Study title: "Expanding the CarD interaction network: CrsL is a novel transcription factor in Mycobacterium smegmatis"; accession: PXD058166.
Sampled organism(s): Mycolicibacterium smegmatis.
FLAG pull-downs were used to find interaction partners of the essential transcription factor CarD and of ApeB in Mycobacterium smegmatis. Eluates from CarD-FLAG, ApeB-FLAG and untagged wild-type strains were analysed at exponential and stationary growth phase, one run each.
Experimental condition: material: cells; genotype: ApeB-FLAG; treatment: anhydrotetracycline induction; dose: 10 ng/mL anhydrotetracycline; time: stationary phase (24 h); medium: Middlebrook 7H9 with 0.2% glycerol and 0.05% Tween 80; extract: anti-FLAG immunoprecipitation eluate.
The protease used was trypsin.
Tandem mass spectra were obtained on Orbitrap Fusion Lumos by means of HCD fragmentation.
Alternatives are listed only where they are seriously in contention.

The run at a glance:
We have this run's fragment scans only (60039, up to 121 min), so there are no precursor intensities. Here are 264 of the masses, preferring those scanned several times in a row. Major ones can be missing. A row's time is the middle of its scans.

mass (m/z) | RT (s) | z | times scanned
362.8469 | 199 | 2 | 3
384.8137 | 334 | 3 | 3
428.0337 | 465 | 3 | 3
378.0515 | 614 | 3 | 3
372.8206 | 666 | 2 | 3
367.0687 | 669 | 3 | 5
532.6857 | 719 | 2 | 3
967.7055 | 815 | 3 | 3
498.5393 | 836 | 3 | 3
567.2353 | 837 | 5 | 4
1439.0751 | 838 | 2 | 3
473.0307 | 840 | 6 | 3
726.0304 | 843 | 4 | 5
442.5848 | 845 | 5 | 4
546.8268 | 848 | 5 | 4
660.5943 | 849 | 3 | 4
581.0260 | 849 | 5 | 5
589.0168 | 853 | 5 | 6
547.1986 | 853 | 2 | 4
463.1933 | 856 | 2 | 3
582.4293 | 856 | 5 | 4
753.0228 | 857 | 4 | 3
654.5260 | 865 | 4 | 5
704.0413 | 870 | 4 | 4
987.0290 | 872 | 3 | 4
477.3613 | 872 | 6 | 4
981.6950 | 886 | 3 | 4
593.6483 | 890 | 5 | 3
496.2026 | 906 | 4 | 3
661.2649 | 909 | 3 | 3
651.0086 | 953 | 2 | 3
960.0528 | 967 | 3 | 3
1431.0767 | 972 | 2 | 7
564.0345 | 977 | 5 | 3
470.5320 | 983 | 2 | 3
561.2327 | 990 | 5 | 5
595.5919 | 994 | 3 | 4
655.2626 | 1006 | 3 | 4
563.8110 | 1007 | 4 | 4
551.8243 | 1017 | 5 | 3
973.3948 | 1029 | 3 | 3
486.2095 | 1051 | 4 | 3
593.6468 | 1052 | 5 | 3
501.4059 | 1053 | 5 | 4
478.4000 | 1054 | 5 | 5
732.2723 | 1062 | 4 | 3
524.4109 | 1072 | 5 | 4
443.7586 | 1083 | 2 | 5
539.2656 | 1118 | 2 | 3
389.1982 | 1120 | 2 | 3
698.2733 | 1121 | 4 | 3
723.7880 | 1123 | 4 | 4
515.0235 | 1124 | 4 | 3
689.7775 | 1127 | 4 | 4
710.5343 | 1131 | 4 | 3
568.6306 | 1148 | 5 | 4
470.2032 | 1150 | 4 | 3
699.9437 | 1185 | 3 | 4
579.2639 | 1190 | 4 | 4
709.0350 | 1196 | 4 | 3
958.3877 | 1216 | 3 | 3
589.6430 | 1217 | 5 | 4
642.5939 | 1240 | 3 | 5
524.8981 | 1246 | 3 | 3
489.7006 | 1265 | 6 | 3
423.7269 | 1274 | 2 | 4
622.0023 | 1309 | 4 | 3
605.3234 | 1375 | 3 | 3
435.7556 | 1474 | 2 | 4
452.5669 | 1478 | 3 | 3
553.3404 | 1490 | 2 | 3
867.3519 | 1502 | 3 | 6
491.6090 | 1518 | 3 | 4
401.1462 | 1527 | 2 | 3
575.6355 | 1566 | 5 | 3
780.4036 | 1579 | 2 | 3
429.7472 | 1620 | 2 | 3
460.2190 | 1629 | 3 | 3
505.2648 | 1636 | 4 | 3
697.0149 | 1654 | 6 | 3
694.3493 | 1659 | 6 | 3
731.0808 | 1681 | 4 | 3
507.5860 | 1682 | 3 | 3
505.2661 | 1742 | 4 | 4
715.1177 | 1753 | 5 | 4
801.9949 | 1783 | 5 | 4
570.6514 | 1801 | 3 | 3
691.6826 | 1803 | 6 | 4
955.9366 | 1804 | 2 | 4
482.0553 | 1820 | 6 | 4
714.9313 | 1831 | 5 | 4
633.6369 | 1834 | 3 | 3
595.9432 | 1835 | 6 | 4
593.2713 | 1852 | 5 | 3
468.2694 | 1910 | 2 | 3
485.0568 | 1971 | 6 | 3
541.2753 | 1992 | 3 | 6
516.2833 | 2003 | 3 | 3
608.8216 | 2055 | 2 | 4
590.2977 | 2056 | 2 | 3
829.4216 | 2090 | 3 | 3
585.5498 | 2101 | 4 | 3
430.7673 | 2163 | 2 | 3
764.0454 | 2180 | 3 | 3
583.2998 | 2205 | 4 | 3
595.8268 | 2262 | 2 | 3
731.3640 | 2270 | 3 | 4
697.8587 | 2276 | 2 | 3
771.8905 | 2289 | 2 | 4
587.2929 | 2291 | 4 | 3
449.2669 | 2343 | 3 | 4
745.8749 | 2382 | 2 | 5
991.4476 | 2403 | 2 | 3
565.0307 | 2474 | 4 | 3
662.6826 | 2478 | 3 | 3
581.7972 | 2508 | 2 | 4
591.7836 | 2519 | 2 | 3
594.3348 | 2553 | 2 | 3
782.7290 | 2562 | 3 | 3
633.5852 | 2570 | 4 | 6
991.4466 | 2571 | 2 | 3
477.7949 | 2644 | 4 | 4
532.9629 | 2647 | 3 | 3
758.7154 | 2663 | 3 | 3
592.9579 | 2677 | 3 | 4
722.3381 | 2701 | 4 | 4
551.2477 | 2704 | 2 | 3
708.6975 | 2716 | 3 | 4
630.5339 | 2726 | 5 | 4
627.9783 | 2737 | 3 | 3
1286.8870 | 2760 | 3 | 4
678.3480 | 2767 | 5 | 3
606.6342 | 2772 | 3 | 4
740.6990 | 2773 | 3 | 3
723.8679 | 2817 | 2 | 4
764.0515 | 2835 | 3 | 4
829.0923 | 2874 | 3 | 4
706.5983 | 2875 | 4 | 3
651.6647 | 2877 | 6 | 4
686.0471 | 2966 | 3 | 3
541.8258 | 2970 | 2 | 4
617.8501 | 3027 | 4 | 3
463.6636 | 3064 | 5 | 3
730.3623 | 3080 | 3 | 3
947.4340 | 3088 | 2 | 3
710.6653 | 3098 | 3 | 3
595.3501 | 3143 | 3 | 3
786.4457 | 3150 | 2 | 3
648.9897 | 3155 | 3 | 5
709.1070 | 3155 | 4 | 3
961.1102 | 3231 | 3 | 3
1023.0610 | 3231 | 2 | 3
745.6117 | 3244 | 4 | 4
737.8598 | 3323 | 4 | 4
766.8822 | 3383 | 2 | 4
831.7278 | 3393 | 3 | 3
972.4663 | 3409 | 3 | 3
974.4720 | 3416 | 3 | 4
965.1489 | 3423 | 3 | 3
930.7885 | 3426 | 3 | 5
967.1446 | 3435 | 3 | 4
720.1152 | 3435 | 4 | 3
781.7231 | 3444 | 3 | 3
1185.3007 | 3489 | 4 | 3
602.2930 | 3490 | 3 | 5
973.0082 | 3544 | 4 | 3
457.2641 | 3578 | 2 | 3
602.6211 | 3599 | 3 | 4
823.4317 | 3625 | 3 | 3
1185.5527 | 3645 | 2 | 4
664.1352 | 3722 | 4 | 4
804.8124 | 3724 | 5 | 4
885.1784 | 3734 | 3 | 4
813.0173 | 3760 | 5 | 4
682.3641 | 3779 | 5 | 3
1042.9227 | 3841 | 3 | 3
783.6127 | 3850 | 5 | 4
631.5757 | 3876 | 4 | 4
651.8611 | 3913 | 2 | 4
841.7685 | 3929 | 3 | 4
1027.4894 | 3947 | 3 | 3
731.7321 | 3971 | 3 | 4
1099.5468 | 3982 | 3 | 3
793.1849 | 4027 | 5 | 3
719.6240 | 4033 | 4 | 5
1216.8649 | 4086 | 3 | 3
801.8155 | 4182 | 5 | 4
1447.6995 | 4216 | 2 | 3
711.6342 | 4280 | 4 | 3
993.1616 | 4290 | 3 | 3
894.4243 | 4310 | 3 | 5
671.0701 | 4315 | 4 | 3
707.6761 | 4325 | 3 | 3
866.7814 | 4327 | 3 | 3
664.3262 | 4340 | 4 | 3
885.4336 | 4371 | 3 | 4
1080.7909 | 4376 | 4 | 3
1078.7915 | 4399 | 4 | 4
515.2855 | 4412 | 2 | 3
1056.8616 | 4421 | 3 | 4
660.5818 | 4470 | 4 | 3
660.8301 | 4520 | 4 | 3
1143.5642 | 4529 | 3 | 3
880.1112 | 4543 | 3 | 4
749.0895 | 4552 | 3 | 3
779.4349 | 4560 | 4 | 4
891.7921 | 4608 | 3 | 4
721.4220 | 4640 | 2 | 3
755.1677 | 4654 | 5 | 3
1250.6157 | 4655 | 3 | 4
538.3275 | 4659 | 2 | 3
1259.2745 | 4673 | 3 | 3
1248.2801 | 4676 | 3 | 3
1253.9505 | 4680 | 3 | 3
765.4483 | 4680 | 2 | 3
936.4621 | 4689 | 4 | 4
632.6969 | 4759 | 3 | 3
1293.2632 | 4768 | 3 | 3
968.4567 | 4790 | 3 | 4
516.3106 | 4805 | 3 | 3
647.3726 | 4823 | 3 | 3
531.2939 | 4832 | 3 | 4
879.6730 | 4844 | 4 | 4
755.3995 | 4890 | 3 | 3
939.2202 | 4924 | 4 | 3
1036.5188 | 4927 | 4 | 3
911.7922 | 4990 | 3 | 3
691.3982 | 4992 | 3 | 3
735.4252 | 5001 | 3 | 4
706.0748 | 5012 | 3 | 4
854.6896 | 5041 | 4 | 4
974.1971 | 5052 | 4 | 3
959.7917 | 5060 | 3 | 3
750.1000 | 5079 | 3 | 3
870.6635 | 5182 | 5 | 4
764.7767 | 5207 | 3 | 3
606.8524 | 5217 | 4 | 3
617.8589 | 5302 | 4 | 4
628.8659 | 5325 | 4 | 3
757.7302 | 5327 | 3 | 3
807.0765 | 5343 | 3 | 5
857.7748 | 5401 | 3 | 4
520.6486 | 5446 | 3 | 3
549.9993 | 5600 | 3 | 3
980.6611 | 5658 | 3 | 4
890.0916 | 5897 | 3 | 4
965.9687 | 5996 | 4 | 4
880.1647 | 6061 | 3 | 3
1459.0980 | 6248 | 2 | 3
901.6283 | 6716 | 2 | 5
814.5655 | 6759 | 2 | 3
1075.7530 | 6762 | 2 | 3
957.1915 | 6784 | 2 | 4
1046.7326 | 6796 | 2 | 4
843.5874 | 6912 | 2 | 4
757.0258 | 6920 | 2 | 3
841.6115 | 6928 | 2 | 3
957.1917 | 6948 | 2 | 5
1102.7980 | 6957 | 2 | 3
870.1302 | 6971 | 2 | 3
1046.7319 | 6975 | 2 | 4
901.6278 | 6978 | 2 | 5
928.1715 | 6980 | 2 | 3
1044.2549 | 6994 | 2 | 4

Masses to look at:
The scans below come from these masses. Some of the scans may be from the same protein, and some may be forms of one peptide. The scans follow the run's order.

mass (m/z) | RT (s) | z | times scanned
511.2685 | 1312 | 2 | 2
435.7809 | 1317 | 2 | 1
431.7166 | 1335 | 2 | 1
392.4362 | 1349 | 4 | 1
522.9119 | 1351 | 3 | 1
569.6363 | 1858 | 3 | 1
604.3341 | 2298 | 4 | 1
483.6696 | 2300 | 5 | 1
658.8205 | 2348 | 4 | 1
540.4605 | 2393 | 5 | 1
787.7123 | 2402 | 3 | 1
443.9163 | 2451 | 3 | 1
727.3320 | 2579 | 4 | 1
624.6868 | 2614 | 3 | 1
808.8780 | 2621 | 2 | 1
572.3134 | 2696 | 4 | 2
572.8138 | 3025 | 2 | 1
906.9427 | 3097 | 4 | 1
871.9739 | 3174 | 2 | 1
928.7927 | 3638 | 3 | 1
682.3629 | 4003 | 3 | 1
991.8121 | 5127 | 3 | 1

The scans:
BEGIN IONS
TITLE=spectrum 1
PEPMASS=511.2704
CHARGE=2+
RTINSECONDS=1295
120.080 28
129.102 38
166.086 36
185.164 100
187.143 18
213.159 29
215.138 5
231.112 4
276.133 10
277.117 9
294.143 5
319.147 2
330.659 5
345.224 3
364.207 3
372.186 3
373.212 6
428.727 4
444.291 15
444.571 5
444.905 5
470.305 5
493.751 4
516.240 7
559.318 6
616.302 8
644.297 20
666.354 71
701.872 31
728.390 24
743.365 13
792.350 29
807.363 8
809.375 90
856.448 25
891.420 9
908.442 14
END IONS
Matches:
* IVTREEQF (prob. 0.99)
Protein: Large ribosomal subunit protein uL16 (rplP, A0QSD8)
Annotated peaks: imm(F) 120.080, y1 166.086, a2 185.164, b2 213.159, y2-H2O 276.133, y2-NH3 277.117, y2 294.143, b7 2+ 428.727, b4 470.305, int TREE 516.240, b6 728.390, y6-NH3 792.350, y6 809.375, b7 856.448, y7-NH3 891.420, y7 908.442

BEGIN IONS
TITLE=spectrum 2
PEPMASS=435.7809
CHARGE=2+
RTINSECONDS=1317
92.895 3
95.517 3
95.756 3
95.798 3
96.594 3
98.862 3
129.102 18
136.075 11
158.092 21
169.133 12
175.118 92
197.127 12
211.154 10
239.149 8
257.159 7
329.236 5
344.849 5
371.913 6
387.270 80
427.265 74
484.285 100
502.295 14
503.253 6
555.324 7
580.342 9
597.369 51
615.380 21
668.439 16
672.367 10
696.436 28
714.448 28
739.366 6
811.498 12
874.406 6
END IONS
Matches:
* RVIDLVR (prob. 0.95)
Protein: Large ribosomal subunit protein uL22 (rplV, A0QSD6) (or a close relative)
Annotated peaks: y1-NH3 158.092, y1 175.118, b2-NH3 239.149, y2-NH3 257.159, y3 387.270, parent-NH3 2+ 427.265, b4 484.285, y4 502.295, b5-NH3 580.342, b5 597.369, y5 615.380, a6 668.439, b6 696.436, y6 714.448

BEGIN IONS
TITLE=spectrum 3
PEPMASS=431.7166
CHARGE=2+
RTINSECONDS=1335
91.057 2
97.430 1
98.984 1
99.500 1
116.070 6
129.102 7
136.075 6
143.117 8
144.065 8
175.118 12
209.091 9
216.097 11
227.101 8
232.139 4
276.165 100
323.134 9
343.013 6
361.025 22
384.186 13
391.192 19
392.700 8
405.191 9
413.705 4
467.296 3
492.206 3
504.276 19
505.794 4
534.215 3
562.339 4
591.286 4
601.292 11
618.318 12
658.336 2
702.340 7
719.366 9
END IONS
Matches:
* [+42.0106]-TTNLDTR (prob. 0.99)
Protein: Integral membrane protein (MSMEG_4292, A0R081)
Annotated peaks: a1 116.070, b1 144.065, y1 175.118, int TN 216.097, b2-H2O 227.101, y2 276.165, y3 391.192, y4 504.276, y5-NH3 601.292, y5 618.318, y6-NH3 702.340, y6 719.366

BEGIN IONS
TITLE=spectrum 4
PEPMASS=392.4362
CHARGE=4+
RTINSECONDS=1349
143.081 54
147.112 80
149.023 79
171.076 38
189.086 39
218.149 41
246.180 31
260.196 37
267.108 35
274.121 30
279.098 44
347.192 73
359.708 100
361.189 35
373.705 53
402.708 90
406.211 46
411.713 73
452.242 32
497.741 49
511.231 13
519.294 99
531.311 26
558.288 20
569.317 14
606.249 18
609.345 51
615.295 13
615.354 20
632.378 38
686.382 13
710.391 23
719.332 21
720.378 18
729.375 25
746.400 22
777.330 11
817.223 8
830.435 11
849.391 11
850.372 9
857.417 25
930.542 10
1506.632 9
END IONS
Matches:
* TDQDIHELMHEAK (prob. 0.99)
Protein: Thiamin pyrophosphokinase, catalytic domain protein (MSMEG_3748, A0QYQ8)
Annotated peaks: y1 147.112, a2 189.086, y2 218.149, y3 347.192, y8 2+ 497.741, int HELM 511.231, y5 615.295, y7 857.417

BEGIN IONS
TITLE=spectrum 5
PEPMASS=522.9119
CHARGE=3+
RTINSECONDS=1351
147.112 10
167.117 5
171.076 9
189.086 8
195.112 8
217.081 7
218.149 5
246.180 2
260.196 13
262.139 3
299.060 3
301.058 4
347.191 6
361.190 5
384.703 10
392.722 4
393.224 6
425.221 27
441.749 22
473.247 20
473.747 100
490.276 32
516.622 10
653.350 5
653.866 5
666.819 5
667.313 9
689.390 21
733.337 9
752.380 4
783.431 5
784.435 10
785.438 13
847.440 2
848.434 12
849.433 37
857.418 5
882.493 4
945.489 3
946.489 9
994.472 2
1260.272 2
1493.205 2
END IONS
The same neutral mass as scan 4, at another charge and at about the same time. The peaks in common include that scan's y1, y2, y3 and y7.
Matches:
* TDQDIHELMHEAK (prob. 0.90)
Protein: Thiamin pyrophosphokinase, catalytic domain protein (MSMEG_3748, A0QYQ8)
Annotated peaks: y1 147.112, a2 189.086, b2 217.081, y2 218.149, y3 347.191, y11-H2O 2+ 666.819, y11-NH3 2+ 667.313, y12 2+ 733.337, y7 857.418, y8 994.472

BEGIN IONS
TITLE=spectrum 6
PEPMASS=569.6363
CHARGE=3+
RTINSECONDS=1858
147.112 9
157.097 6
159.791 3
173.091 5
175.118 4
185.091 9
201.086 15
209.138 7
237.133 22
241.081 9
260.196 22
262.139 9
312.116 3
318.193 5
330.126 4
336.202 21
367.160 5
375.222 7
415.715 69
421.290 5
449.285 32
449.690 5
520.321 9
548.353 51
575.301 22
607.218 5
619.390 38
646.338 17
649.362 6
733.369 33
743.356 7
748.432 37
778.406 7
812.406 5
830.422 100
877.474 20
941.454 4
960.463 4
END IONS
Matches:
* HVVIVAEEPSAAEDLK (prob. 0.99)
Protein: Thiamin pyrophosphokinase, catalytic domain protein (MSMEG_3748, A0QYQ8)
Annotated peaks: y1 147.112, int PS-CO 157.097, int AE-CO 173.091, int PS 185.091, int AE 201.086, a2 209.138, b2 237.133, y2 260.196, int AEE-H2O 312.116, b3-H2O 318.193, int AEE 330.126, b3 336.202, y3 375.222, y8 2+ 415.715, a4 421.290, b4 449.285, b5 548.353, y5 575.301, b6 619.390, y6 646.338, y7 733.369, b7 748.432, y8-H2O 812.406, y8 830.422, b8 877.474, y9-H2O 941.454

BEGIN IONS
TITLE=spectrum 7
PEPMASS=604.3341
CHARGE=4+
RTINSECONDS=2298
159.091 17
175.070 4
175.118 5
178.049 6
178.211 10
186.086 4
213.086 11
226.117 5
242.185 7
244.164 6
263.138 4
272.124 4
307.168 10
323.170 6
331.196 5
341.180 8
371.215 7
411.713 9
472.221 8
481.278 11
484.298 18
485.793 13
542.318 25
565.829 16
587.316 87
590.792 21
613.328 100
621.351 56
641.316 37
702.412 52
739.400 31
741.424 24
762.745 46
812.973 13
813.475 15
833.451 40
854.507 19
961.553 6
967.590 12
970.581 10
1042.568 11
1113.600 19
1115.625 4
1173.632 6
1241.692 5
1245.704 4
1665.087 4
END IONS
Matches:
* KAGYRPALIVGDPDKMSVEVLR (prob. 0.90)
Protein: Thiamin pyrophosphokinase, catalytic domain protein (MSMEG_3748, A0QYQ8)
Annotated peaks: y1 175.118, int VGD 272.124, int PDK 341.180, int PDKM 472.221, y8 2+ 481.278, b9 2+ 485.793, y10 2+ 587.316, b12 2+ 621.351, y6 702.412, y21 3+ 762.745, y7 833.451, y8 961.553, b9 970.581, y10 1173.632, b12 1241.692

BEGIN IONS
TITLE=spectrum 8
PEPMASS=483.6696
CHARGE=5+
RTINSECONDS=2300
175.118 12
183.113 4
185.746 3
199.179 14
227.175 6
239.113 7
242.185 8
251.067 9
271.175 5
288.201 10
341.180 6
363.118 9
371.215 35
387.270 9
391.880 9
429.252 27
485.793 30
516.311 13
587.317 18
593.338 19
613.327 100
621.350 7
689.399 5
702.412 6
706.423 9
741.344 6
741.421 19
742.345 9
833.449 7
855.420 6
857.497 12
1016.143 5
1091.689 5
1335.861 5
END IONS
Same neutral mass as scan 7, in a different charge state and at about the same time. Shared peaks include scan 7's b9 2+, b12 2+, y1, y6, y7 and y10 2+.
Matches:
* KAGYRPALIVGDPDKMSVEVLR (prob. 0.90)
Protein: Thiamin pyrophosphokinase, catalytic domain protein (MSMEG_3748, A0QYQ8)
Annotated peaks: y1 175.118, b2-NH3 183.113, y2-NH3 271.175, y2 288.201, int PDK 341.180, y3 387.270, y10 3+ 391.880, b8 2+ 429.252, b9 2+ 485.793, y4 516.311, y10 2+ 587.317, b12 2+ 621.350, y6 702.412, y7 833.449, b8 857.497

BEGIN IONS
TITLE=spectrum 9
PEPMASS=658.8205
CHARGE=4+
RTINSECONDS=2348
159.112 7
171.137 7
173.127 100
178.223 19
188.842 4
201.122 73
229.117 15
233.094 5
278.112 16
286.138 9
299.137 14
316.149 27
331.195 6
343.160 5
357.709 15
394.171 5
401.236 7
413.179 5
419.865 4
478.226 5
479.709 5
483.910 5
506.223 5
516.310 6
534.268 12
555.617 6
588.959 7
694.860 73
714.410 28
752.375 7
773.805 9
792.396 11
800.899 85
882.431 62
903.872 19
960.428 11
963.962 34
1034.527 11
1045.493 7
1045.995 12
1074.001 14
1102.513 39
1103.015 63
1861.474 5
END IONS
Matches:
* TVDIGGYYYPDPEKTSEVMRPSK (prob. 0.99)
Protein: Isocitrate dehydrogenase [NADP] (MSMEG_1654, A0QSZ3)
Annotated peaks: a2 173.127, b2 201.122, int DI 229.117, int GGY 278.112, int DIG 286.138, b3 316.149, y3 331.195, int DIGG 343.160, y14 3+ 534.268, y12 2+ 694.860, y13 2+ 752.375, y14 2+ 800.899, y15 2+ 882.431, y16 2+ 963.962, y9 1034.527, y17 2+ 1045.493, y17 2+ isotope 1045.995, y18 2+ 1074.001, y19 2+ 1102.513, y19 2+ isotope 1103.015

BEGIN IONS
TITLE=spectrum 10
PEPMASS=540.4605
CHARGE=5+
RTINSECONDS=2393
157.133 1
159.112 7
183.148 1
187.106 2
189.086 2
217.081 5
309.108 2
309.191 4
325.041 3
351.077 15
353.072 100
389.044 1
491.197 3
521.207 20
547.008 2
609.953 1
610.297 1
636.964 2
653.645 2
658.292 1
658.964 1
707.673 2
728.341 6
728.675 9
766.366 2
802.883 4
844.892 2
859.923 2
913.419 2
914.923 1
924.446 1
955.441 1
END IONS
Matches: unknown

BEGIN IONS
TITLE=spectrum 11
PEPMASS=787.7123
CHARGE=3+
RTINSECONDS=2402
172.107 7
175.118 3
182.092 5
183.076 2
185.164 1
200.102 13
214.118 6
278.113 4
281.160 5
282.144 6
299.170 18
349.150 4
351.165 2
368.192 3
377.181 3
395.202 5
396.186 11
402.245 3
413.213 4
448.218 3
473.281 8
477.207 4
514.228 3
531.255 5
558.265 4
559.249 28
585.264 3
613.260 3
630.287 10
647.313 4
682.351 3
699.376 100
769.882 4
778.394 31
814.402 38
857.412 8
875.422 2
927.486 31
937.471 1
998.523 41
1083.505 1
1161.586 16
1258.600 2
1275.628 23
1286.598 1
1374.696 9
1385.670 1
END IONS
Matches: no peptide assigned
Several fragments fit a peptide of similar m/z: QAVNYAIDPEALNR, 2+, precursor 787.40. Ions: y1 175.118, b2 200.102, b3 299.170, y3 402.245, b4 413.213, y4 473.281, b6 647.313, y6 699.376, y7 814.402, b8 875.422, y8 927.486, y9 998.523, y10 1161.586, y11 1275.628, y12 1374.696

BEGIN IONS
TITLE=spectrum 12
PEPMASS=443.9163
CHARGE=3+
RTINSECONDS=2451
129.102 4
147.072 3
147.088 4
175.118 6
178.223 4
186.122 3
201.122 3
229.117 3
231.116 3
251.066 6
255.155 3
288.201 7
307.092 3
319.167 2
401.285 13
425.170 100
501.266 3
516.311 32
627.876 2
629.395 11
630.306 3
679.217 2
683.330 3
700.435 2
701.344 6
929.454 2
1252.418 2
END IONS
Matches:
* GKSVEEALDILR (prob. 0.99)
Protein: Large ribosomal subunit protein uL22 (rplV, A0QSD6)
Annotated peaks: y1 175.118, b2 186.122, y2 288.201, y3 401.285, b5 501.266, y4 516.311, y5 629.395, b6 630.306, b7-H2O 683.330, y6 700.435, b7 701.344, b9 929.454

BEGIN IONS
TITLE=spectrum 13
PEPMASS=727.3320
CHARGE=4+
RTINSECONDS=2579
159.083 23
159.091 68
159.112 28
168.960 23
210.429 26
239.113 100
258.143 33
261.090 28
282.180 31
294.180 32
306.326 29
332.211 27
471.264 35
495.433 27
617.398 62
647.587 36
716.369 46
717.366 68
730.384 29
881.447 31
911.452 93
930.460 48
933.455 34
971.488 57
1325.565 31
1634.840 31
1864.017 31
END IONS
Matches: no reliable match

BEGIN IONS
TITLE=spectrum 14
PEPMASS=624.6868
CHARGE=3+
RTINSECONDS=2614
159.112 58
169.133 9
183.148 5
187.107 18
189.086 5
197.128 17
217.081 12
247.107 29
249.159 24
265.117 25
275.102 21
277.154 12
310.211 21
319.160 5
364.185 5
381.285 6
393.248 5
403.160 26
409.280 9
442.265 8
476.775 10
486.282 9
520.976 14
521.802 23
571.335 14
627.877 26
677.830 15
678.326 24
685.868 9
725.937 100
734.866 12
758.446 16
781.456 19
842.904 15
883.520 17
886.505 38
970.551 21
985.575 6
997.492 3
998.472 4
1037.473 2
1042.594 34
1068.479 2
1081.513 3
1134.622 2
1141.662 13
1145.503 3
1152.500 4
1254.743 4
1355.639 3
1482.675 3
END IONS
Matches:
* EYQPVLVGVGAGADVLRK selected as M+1 (prob. 0.90)
Protein: Thiamin pyrophosphokinase, catalytic domain protein (MSMEG_3748, A0QYQ8)
Annotated peaks: int PV-CO 169.133, int PV 197.128, a2 265.117, b2-H2O 275.102, int PVL 310.211, b3-H2O 403.160, int PVLV 409.280, y11 2+ 521.802, y12 2+ 571.335, y13 2+ 627.877, y15 2+ 725.937, y7 758.446, y16-NH3 2+ 781.456, y9 886.505, y10 985.575, y11 1042.594, y12 1141.662, y13 1254.743

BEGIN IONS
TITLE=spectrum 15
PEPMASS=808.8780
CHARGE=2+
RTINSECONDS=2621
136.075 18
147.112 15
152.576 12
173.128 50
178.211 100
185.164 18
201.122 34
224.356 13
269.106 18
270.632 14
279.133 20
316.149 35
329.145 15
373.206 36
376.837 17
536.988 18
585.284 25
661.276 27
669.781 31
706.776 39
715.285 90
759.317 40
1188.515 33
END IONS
Matches:
* TVDIGGYYYPDPEK (prob. 0.90)
Protein: Isocitrate dehydrogenase [NADP] (MSMEG_1654, A0QSZ3)
Annotated peaks: imm(Y) 136.075, y1 147.112, a2 173.128, b2 201.122, b3 316.149, y3 373.206, y5 585.284, y10 1188.515

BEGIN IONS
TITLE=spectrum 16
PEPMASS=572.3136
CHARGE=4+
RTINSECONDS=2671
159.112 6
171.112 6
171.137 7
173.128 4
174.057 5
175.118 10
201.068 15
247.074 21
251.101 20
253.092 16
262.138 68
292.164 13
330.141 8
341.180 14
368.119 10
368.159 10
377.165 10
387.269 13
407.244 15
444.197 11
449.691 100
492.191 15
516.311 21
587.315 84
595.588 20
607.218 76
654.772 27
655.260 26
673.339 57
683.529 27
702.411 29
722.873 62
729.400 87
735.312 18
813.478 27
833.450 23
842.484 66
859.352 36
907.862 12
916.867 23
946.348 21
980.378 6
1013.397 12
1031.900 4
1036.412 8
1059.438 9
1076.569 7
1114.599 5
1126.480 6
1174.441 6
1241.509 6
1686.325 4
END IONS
Compared with scan 7, this peptide measures about 128.08 Da lighter. The peaks in common include that scan's y1, y6, y7 and y10 2+. Shifted by that mass: that scan's b9 to 842.484 (b8 here).
Matches:
* AGYRPALIVGDPDKMSVEVLR (prob. 0.99)
Protein: Thiamin pyrophosphokinase, catalytic domain protein (MSMEG_3748, A0QYQ8)
Annotated peaks: y1 175.118, int PDK 341.180, y3 387.269, y4 516.311, y10 2+ 587.315, y12 2+ 673.339, y6 702.411, y13 2+ 722.873, b7 729.400, y7 833.450, b8 842.484, y9 1076.569

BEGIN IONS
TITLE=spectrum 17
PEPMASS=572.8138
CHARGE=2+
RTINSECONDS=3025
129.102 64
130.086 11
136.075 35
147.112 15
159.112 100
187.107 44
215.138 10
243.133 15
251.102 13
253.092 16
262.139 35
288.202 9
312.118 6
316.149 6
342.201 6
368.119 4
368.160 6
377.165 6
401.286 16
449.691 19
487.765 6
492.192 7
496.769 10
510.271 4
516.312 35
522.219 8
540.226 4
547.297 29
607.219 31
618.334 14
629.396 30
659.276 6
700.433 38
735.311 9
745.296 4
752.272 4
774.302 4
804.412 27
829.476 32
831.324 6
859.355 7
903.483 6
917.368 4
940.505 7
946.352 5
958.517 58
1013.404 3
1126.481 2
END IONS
Against scan 12, the neutral mass is about 185.11 Da lighter. The peaks in common include that scan's y2, y3, y4, y5 and y6. Moved by the same mass: scan 12's b5 to 316.149 (b3 here).
Matches:
* SVEEALDILR (prob. 0.99)
Protein: Large ribosomal subunit protein uL22 (rplV, A0QSD6)
Annotated peaks: a2 159.112, b2 187.107, y2 288.202, b3 316.149, y3 401.286, y4 516.312, y5 629.396, y6 700.433, y7 829.476, y8-H2O 940.505, y8 958.517
Likely interfering peptide: ELVWAPGAFR, 2+, precursor 573.31. Ions: b2 243.133, b3 342.201, y5 547.297, y6 618.334, y7 804.412, y8 903.483

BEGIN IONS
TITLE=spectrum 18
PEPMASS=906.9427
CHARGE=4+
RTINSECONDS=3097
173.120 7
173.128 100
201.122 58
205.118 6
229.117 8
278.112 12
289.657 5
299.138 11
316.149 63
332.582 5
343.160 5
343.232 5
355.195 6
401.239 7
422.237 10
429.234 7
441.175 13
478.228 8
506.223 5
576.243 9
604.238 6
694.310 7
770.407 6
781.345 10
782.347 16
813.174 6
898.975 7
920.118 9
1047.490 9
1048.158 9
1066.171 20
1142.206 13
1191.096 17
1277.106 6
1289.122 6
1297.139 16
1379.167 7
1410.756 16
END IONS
Compared with scan 9, the neutral mass is about 992.49 Da heavier. Shared peaks include that scan's b2 and b3. Shifted by that mass, divided by the ion's charge: scan 9's y12 2+ to 1191.096 (y21 2+ here), y14 2+ to 1297.139 (y23 2+ here).
Matches:
* TVDIGGYYYPDPEKTSEVMRPSKTFNTTLESV (prob. 0.60)
Protein: Isocitrate dehydrogenase [NADP] (MSMEG_1654, A0QSZ3), if the peptide is right
Annotated peaks: a2 173.128, b2 201.122, y2 205.118, int DI 229.117, int GGY 278.112, b3 316.149, int DIGG 343.160, int PEK 355.195, a4 401.239, b4 429.234, int GGYY 441.175, y28 3+ 1066.171, y30 3+ 1142.206, y21 2+ 1191.096, y23 2+ 1297.139

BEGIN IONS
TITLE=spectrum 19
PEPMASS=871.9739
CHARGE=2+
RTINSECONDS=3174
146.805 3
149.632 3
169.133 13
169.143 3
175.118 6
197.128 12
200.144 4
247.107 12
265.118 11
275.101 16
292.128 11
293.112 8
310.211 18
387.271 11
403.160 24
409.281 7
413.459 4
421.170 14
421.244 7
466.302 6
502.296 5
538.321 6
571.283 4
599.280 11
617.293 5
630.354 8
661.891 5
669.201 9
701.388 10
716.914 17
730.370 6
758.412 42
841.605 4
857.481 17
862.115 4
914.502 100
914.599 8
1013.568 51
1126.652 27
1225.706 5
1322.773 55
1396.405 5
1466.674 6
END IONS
Matches:
* EYQPVLVGVGAGADVLR (prob. 0.99)
Protein: Thiamin pyrophosphokinase, catalytic domain protein (MSMEG_3748, A0QYQ8)
Annotated peaks: int PV-CO 169.133, y1 175.118, int PV 197.128, a2 265.118, b2-H2O 275.101, int YQ 292.128, b2 293.112, int PVL 310.211, y3 387.271, b3-H2O 403.160, int PVLV 409.281, b3 421.170, int PVLVG 466.302, y4 502.296, b5-H2O 599.280, b5 617.293, y6 630.354, y14 2+ 661.891, y7 701.388, y15-H2O 2+ 716.914, b6 730.370, y8 758.412, y9 857.481, y10 914.502, y11 1013.568, y12 1126.652, y14 1322.773

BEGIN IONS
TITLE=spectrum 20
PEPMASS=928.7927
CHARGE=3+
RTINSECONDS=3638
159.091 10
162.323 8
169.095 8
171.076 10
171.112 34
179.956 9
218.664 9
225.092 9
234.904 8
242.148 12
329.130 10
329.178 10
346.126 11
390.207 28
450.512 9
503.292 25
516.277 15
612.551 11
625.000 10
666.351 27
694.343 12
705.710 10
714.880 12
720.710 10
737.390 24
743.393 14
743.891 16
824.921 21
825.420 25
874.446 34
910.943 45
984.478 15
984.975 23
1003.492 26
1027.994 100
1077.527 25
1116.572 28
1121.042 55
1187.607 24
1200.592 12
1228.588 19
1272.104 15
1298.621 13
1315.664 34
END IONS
Matches:
* GIASGGTSVSFGDYGIQALEHAYITNR (prob. 0.99)
Protein: Large ribosomal subunit protein uL16 (rplP, A0QSD8)
Annotated peaks: b2 171.112, b3 242.148, b4 329.178, y3 390.207, y4 503.292, y5 666.351, y12 2+ 714.880, y6 737.390, y13 2+ 743.393, y13 2+ isotope 743.891, y14 2+ 824.921, y14 2+ isotope 825.420, y7 874.446, y16 2+ 910.943, y17 2+ 984.478, y17 2+ isotope 984.975, y8 1003.492, y18 2+ 1027.994, y19 2+ 1077.527, y9 1116.572, y20 2+ 1121.042, y10 1187.607, y23 2+ 1228.588, y24 2+ 1272.104, y25-H2O 2+ 1298.621, y11 1315.664

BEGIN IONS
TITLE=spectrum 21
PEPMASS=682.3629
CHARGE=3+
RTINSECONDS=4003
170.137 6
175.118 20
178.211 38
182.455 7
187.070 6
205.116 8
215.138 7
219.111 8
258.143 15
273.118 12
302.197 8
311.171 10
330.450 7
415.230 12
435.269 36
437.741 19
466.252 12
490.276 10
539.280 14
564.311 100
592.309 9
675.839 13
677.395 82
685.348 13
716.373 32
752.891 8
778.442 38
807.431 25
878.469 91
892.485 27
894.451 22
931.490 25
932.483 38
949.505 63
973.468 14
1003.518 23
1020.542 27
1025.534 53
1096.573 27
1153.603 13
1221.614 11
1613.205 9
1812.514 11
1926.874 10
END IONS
Matches:
* SGLVAHLEAFAGNTIEFIR (prob. 0.99)
Protein: Thiamin pyrophosphokinase, catalytic domain protein (MSMEG_3748, A0QYQ8)
Annotated peaks: y1 175.118, int TI 215.138, int AF 219.111, b3 258.143, int GNT 273.118, y3 435.269, y7-H2O 2+ 437.741, y8-H2O 2+ 466.252, y4 564.311, b14-H2O 2+ 675.839, y5 677.395, y6 778.442, b8 807.431, b9 878.469, y7 892.485, y8-H2O 931.490, y8-NH3 932.483, y8 949.505, y9-NH3 1003.518, y9 1020.542, b10 1025.534, b11 1096.573, b12 1153.603, y11-NH3 1221.614

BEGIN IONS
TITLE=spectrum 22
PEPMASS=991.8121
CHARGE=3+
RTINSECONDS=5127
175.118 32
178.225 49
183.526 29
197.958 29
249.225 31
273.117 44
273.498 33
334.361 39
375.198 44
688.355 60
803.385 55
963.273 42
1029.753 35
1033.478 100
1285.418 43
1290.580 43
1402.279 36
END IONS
Matches:
* GSQFYLSLFWAQALAEQTEDAELAER (prob. 0.90)
Protein: Isocitrate dehydrogenase [NADP] (MSMEG_1654, A0QSZ3)
Annotated peaks: y1 175.118, b3 273.117, y3 375.198, y6 688.355, y7 803.385, y9 1033.478, y11 1290.580

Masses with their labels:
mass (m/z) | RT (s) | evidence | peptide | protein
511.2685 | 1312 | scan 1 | IVTREEQF | rplP
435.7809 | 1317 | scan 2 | RVIDLVR | rplV (or a close relative)
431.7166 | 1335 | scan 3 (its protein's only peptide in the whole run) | [+42.0106]-TTNLDTR | Integral membrane protein (A0R081) (rests on one peptide)
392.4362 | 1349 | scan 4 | TDQDIHELMHEAK | Thiamin pyrophosphokinase, catalytic domain protein (A0QYQ8)
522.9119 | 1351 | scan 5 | TDQDIHELMHEAK | Thiamin pyrophosphokinase, catalytic domain protein (A0QYQ8)
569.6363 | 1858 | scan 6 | HVVIVAEEPSAAEDLK | Thiamin pyrophosphokinase, catalytic domain protein (A0QYQ8)
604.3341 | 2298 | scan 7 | KAGYRPALIVGDPDKMSVEVLR | Thiamin pyrophosphokinase, catalytic domain protein (A0QYQ8)
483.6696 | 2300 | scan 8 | KAGYRPALIVGDPDKMSVEVLR | Thiamin pyrophosphokinase, catalytic domain protein (A0QYQ8)
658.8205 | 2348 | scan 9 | TVDIGGYYYPDPEKTSEVMRPSK | Isocitrate dehydrogenase [NADP] (A0QSZ3)
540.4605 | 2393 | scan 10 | not assigned | -
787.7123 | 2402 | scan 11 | not assigned | -
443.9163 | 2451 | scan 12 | GKSVEEALDILR | rplV
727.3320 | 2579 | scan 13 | not assigned | -
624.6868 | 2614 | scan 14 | EYQPVLVGVGAGADVLRK selected as M+1 | Thiamin pyrophosphokinase, catalytic domain protein (A0QYQ8)
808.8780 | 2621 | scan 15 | TVDIGGYYYPDPEK | Isocitrate dehydrogenase [NADP] (A0QSZ3)
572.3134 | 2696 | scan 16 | AGYRPALIVGDPDKMSVEVLR | Thiamin pyrophosphokinase, catalytic domain protein (A0QYQ8)
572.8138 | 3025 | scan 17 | SVEEALDILR | rplV
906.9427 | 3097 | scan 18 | TVDIGGYYYPDPEKTSEVMRPSKTFNTTLESV (uncertain) | Isocitrate dehydrogenase [NADP] (A0QSZ3), if the peptide is right
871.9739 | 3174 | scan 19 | EYQPVLVGVGAGADVLR | Thiamin pyrophosphokinase, catalytic domain protein (A0QYQ8)
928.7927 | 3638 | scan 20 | GIASGGTSVSFGDYGIQALEHAYITNR | rplP
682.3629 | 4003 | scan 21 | SGLVAHLEAFAGNTIEFIR | Thiamin pyrophosphokinase, catalytic domain protein (A0QYQ8)
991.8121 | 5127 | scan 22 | GSQFYLSLFWAQALAEQTEDAELAER | Isocitrate dehydrogenase [NADP] (A0QSZ3)

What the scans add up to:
- Scans 1 and 20: 2 peptides of Large ribosomal subunit protein uL16 (rplP, A0QSD8). These scans cover residues 19-45 and 131-138 of its 138 residues.
- Scans 2, 12 and 17: 3 peptides of Large ribosomal subunit protein uL22 (rplV, A0QSD6). These scans cover residues 26-44 of its 153 residues. 1 of the peptides could also come from a close relative.
- Scans 4, 5, 6, 7, 8, 14, 16, 19 and 21: 7 peptides of Thiamin pyrophosphokinase, catalytic domain protein (MSMEG_3748, A0QYQ8). These scans cover residues 128-159, 182-197 and 205-243 of its 398 residues.
- Scans 9, 15 and 22: 3 peptides of Isocitrate dehydrogenase [NADP] (MSMEG_1654, A0QSZ3). These scans cover residues 661-686 and 712-734 of its 743 residues. Scan 18 may belong here too.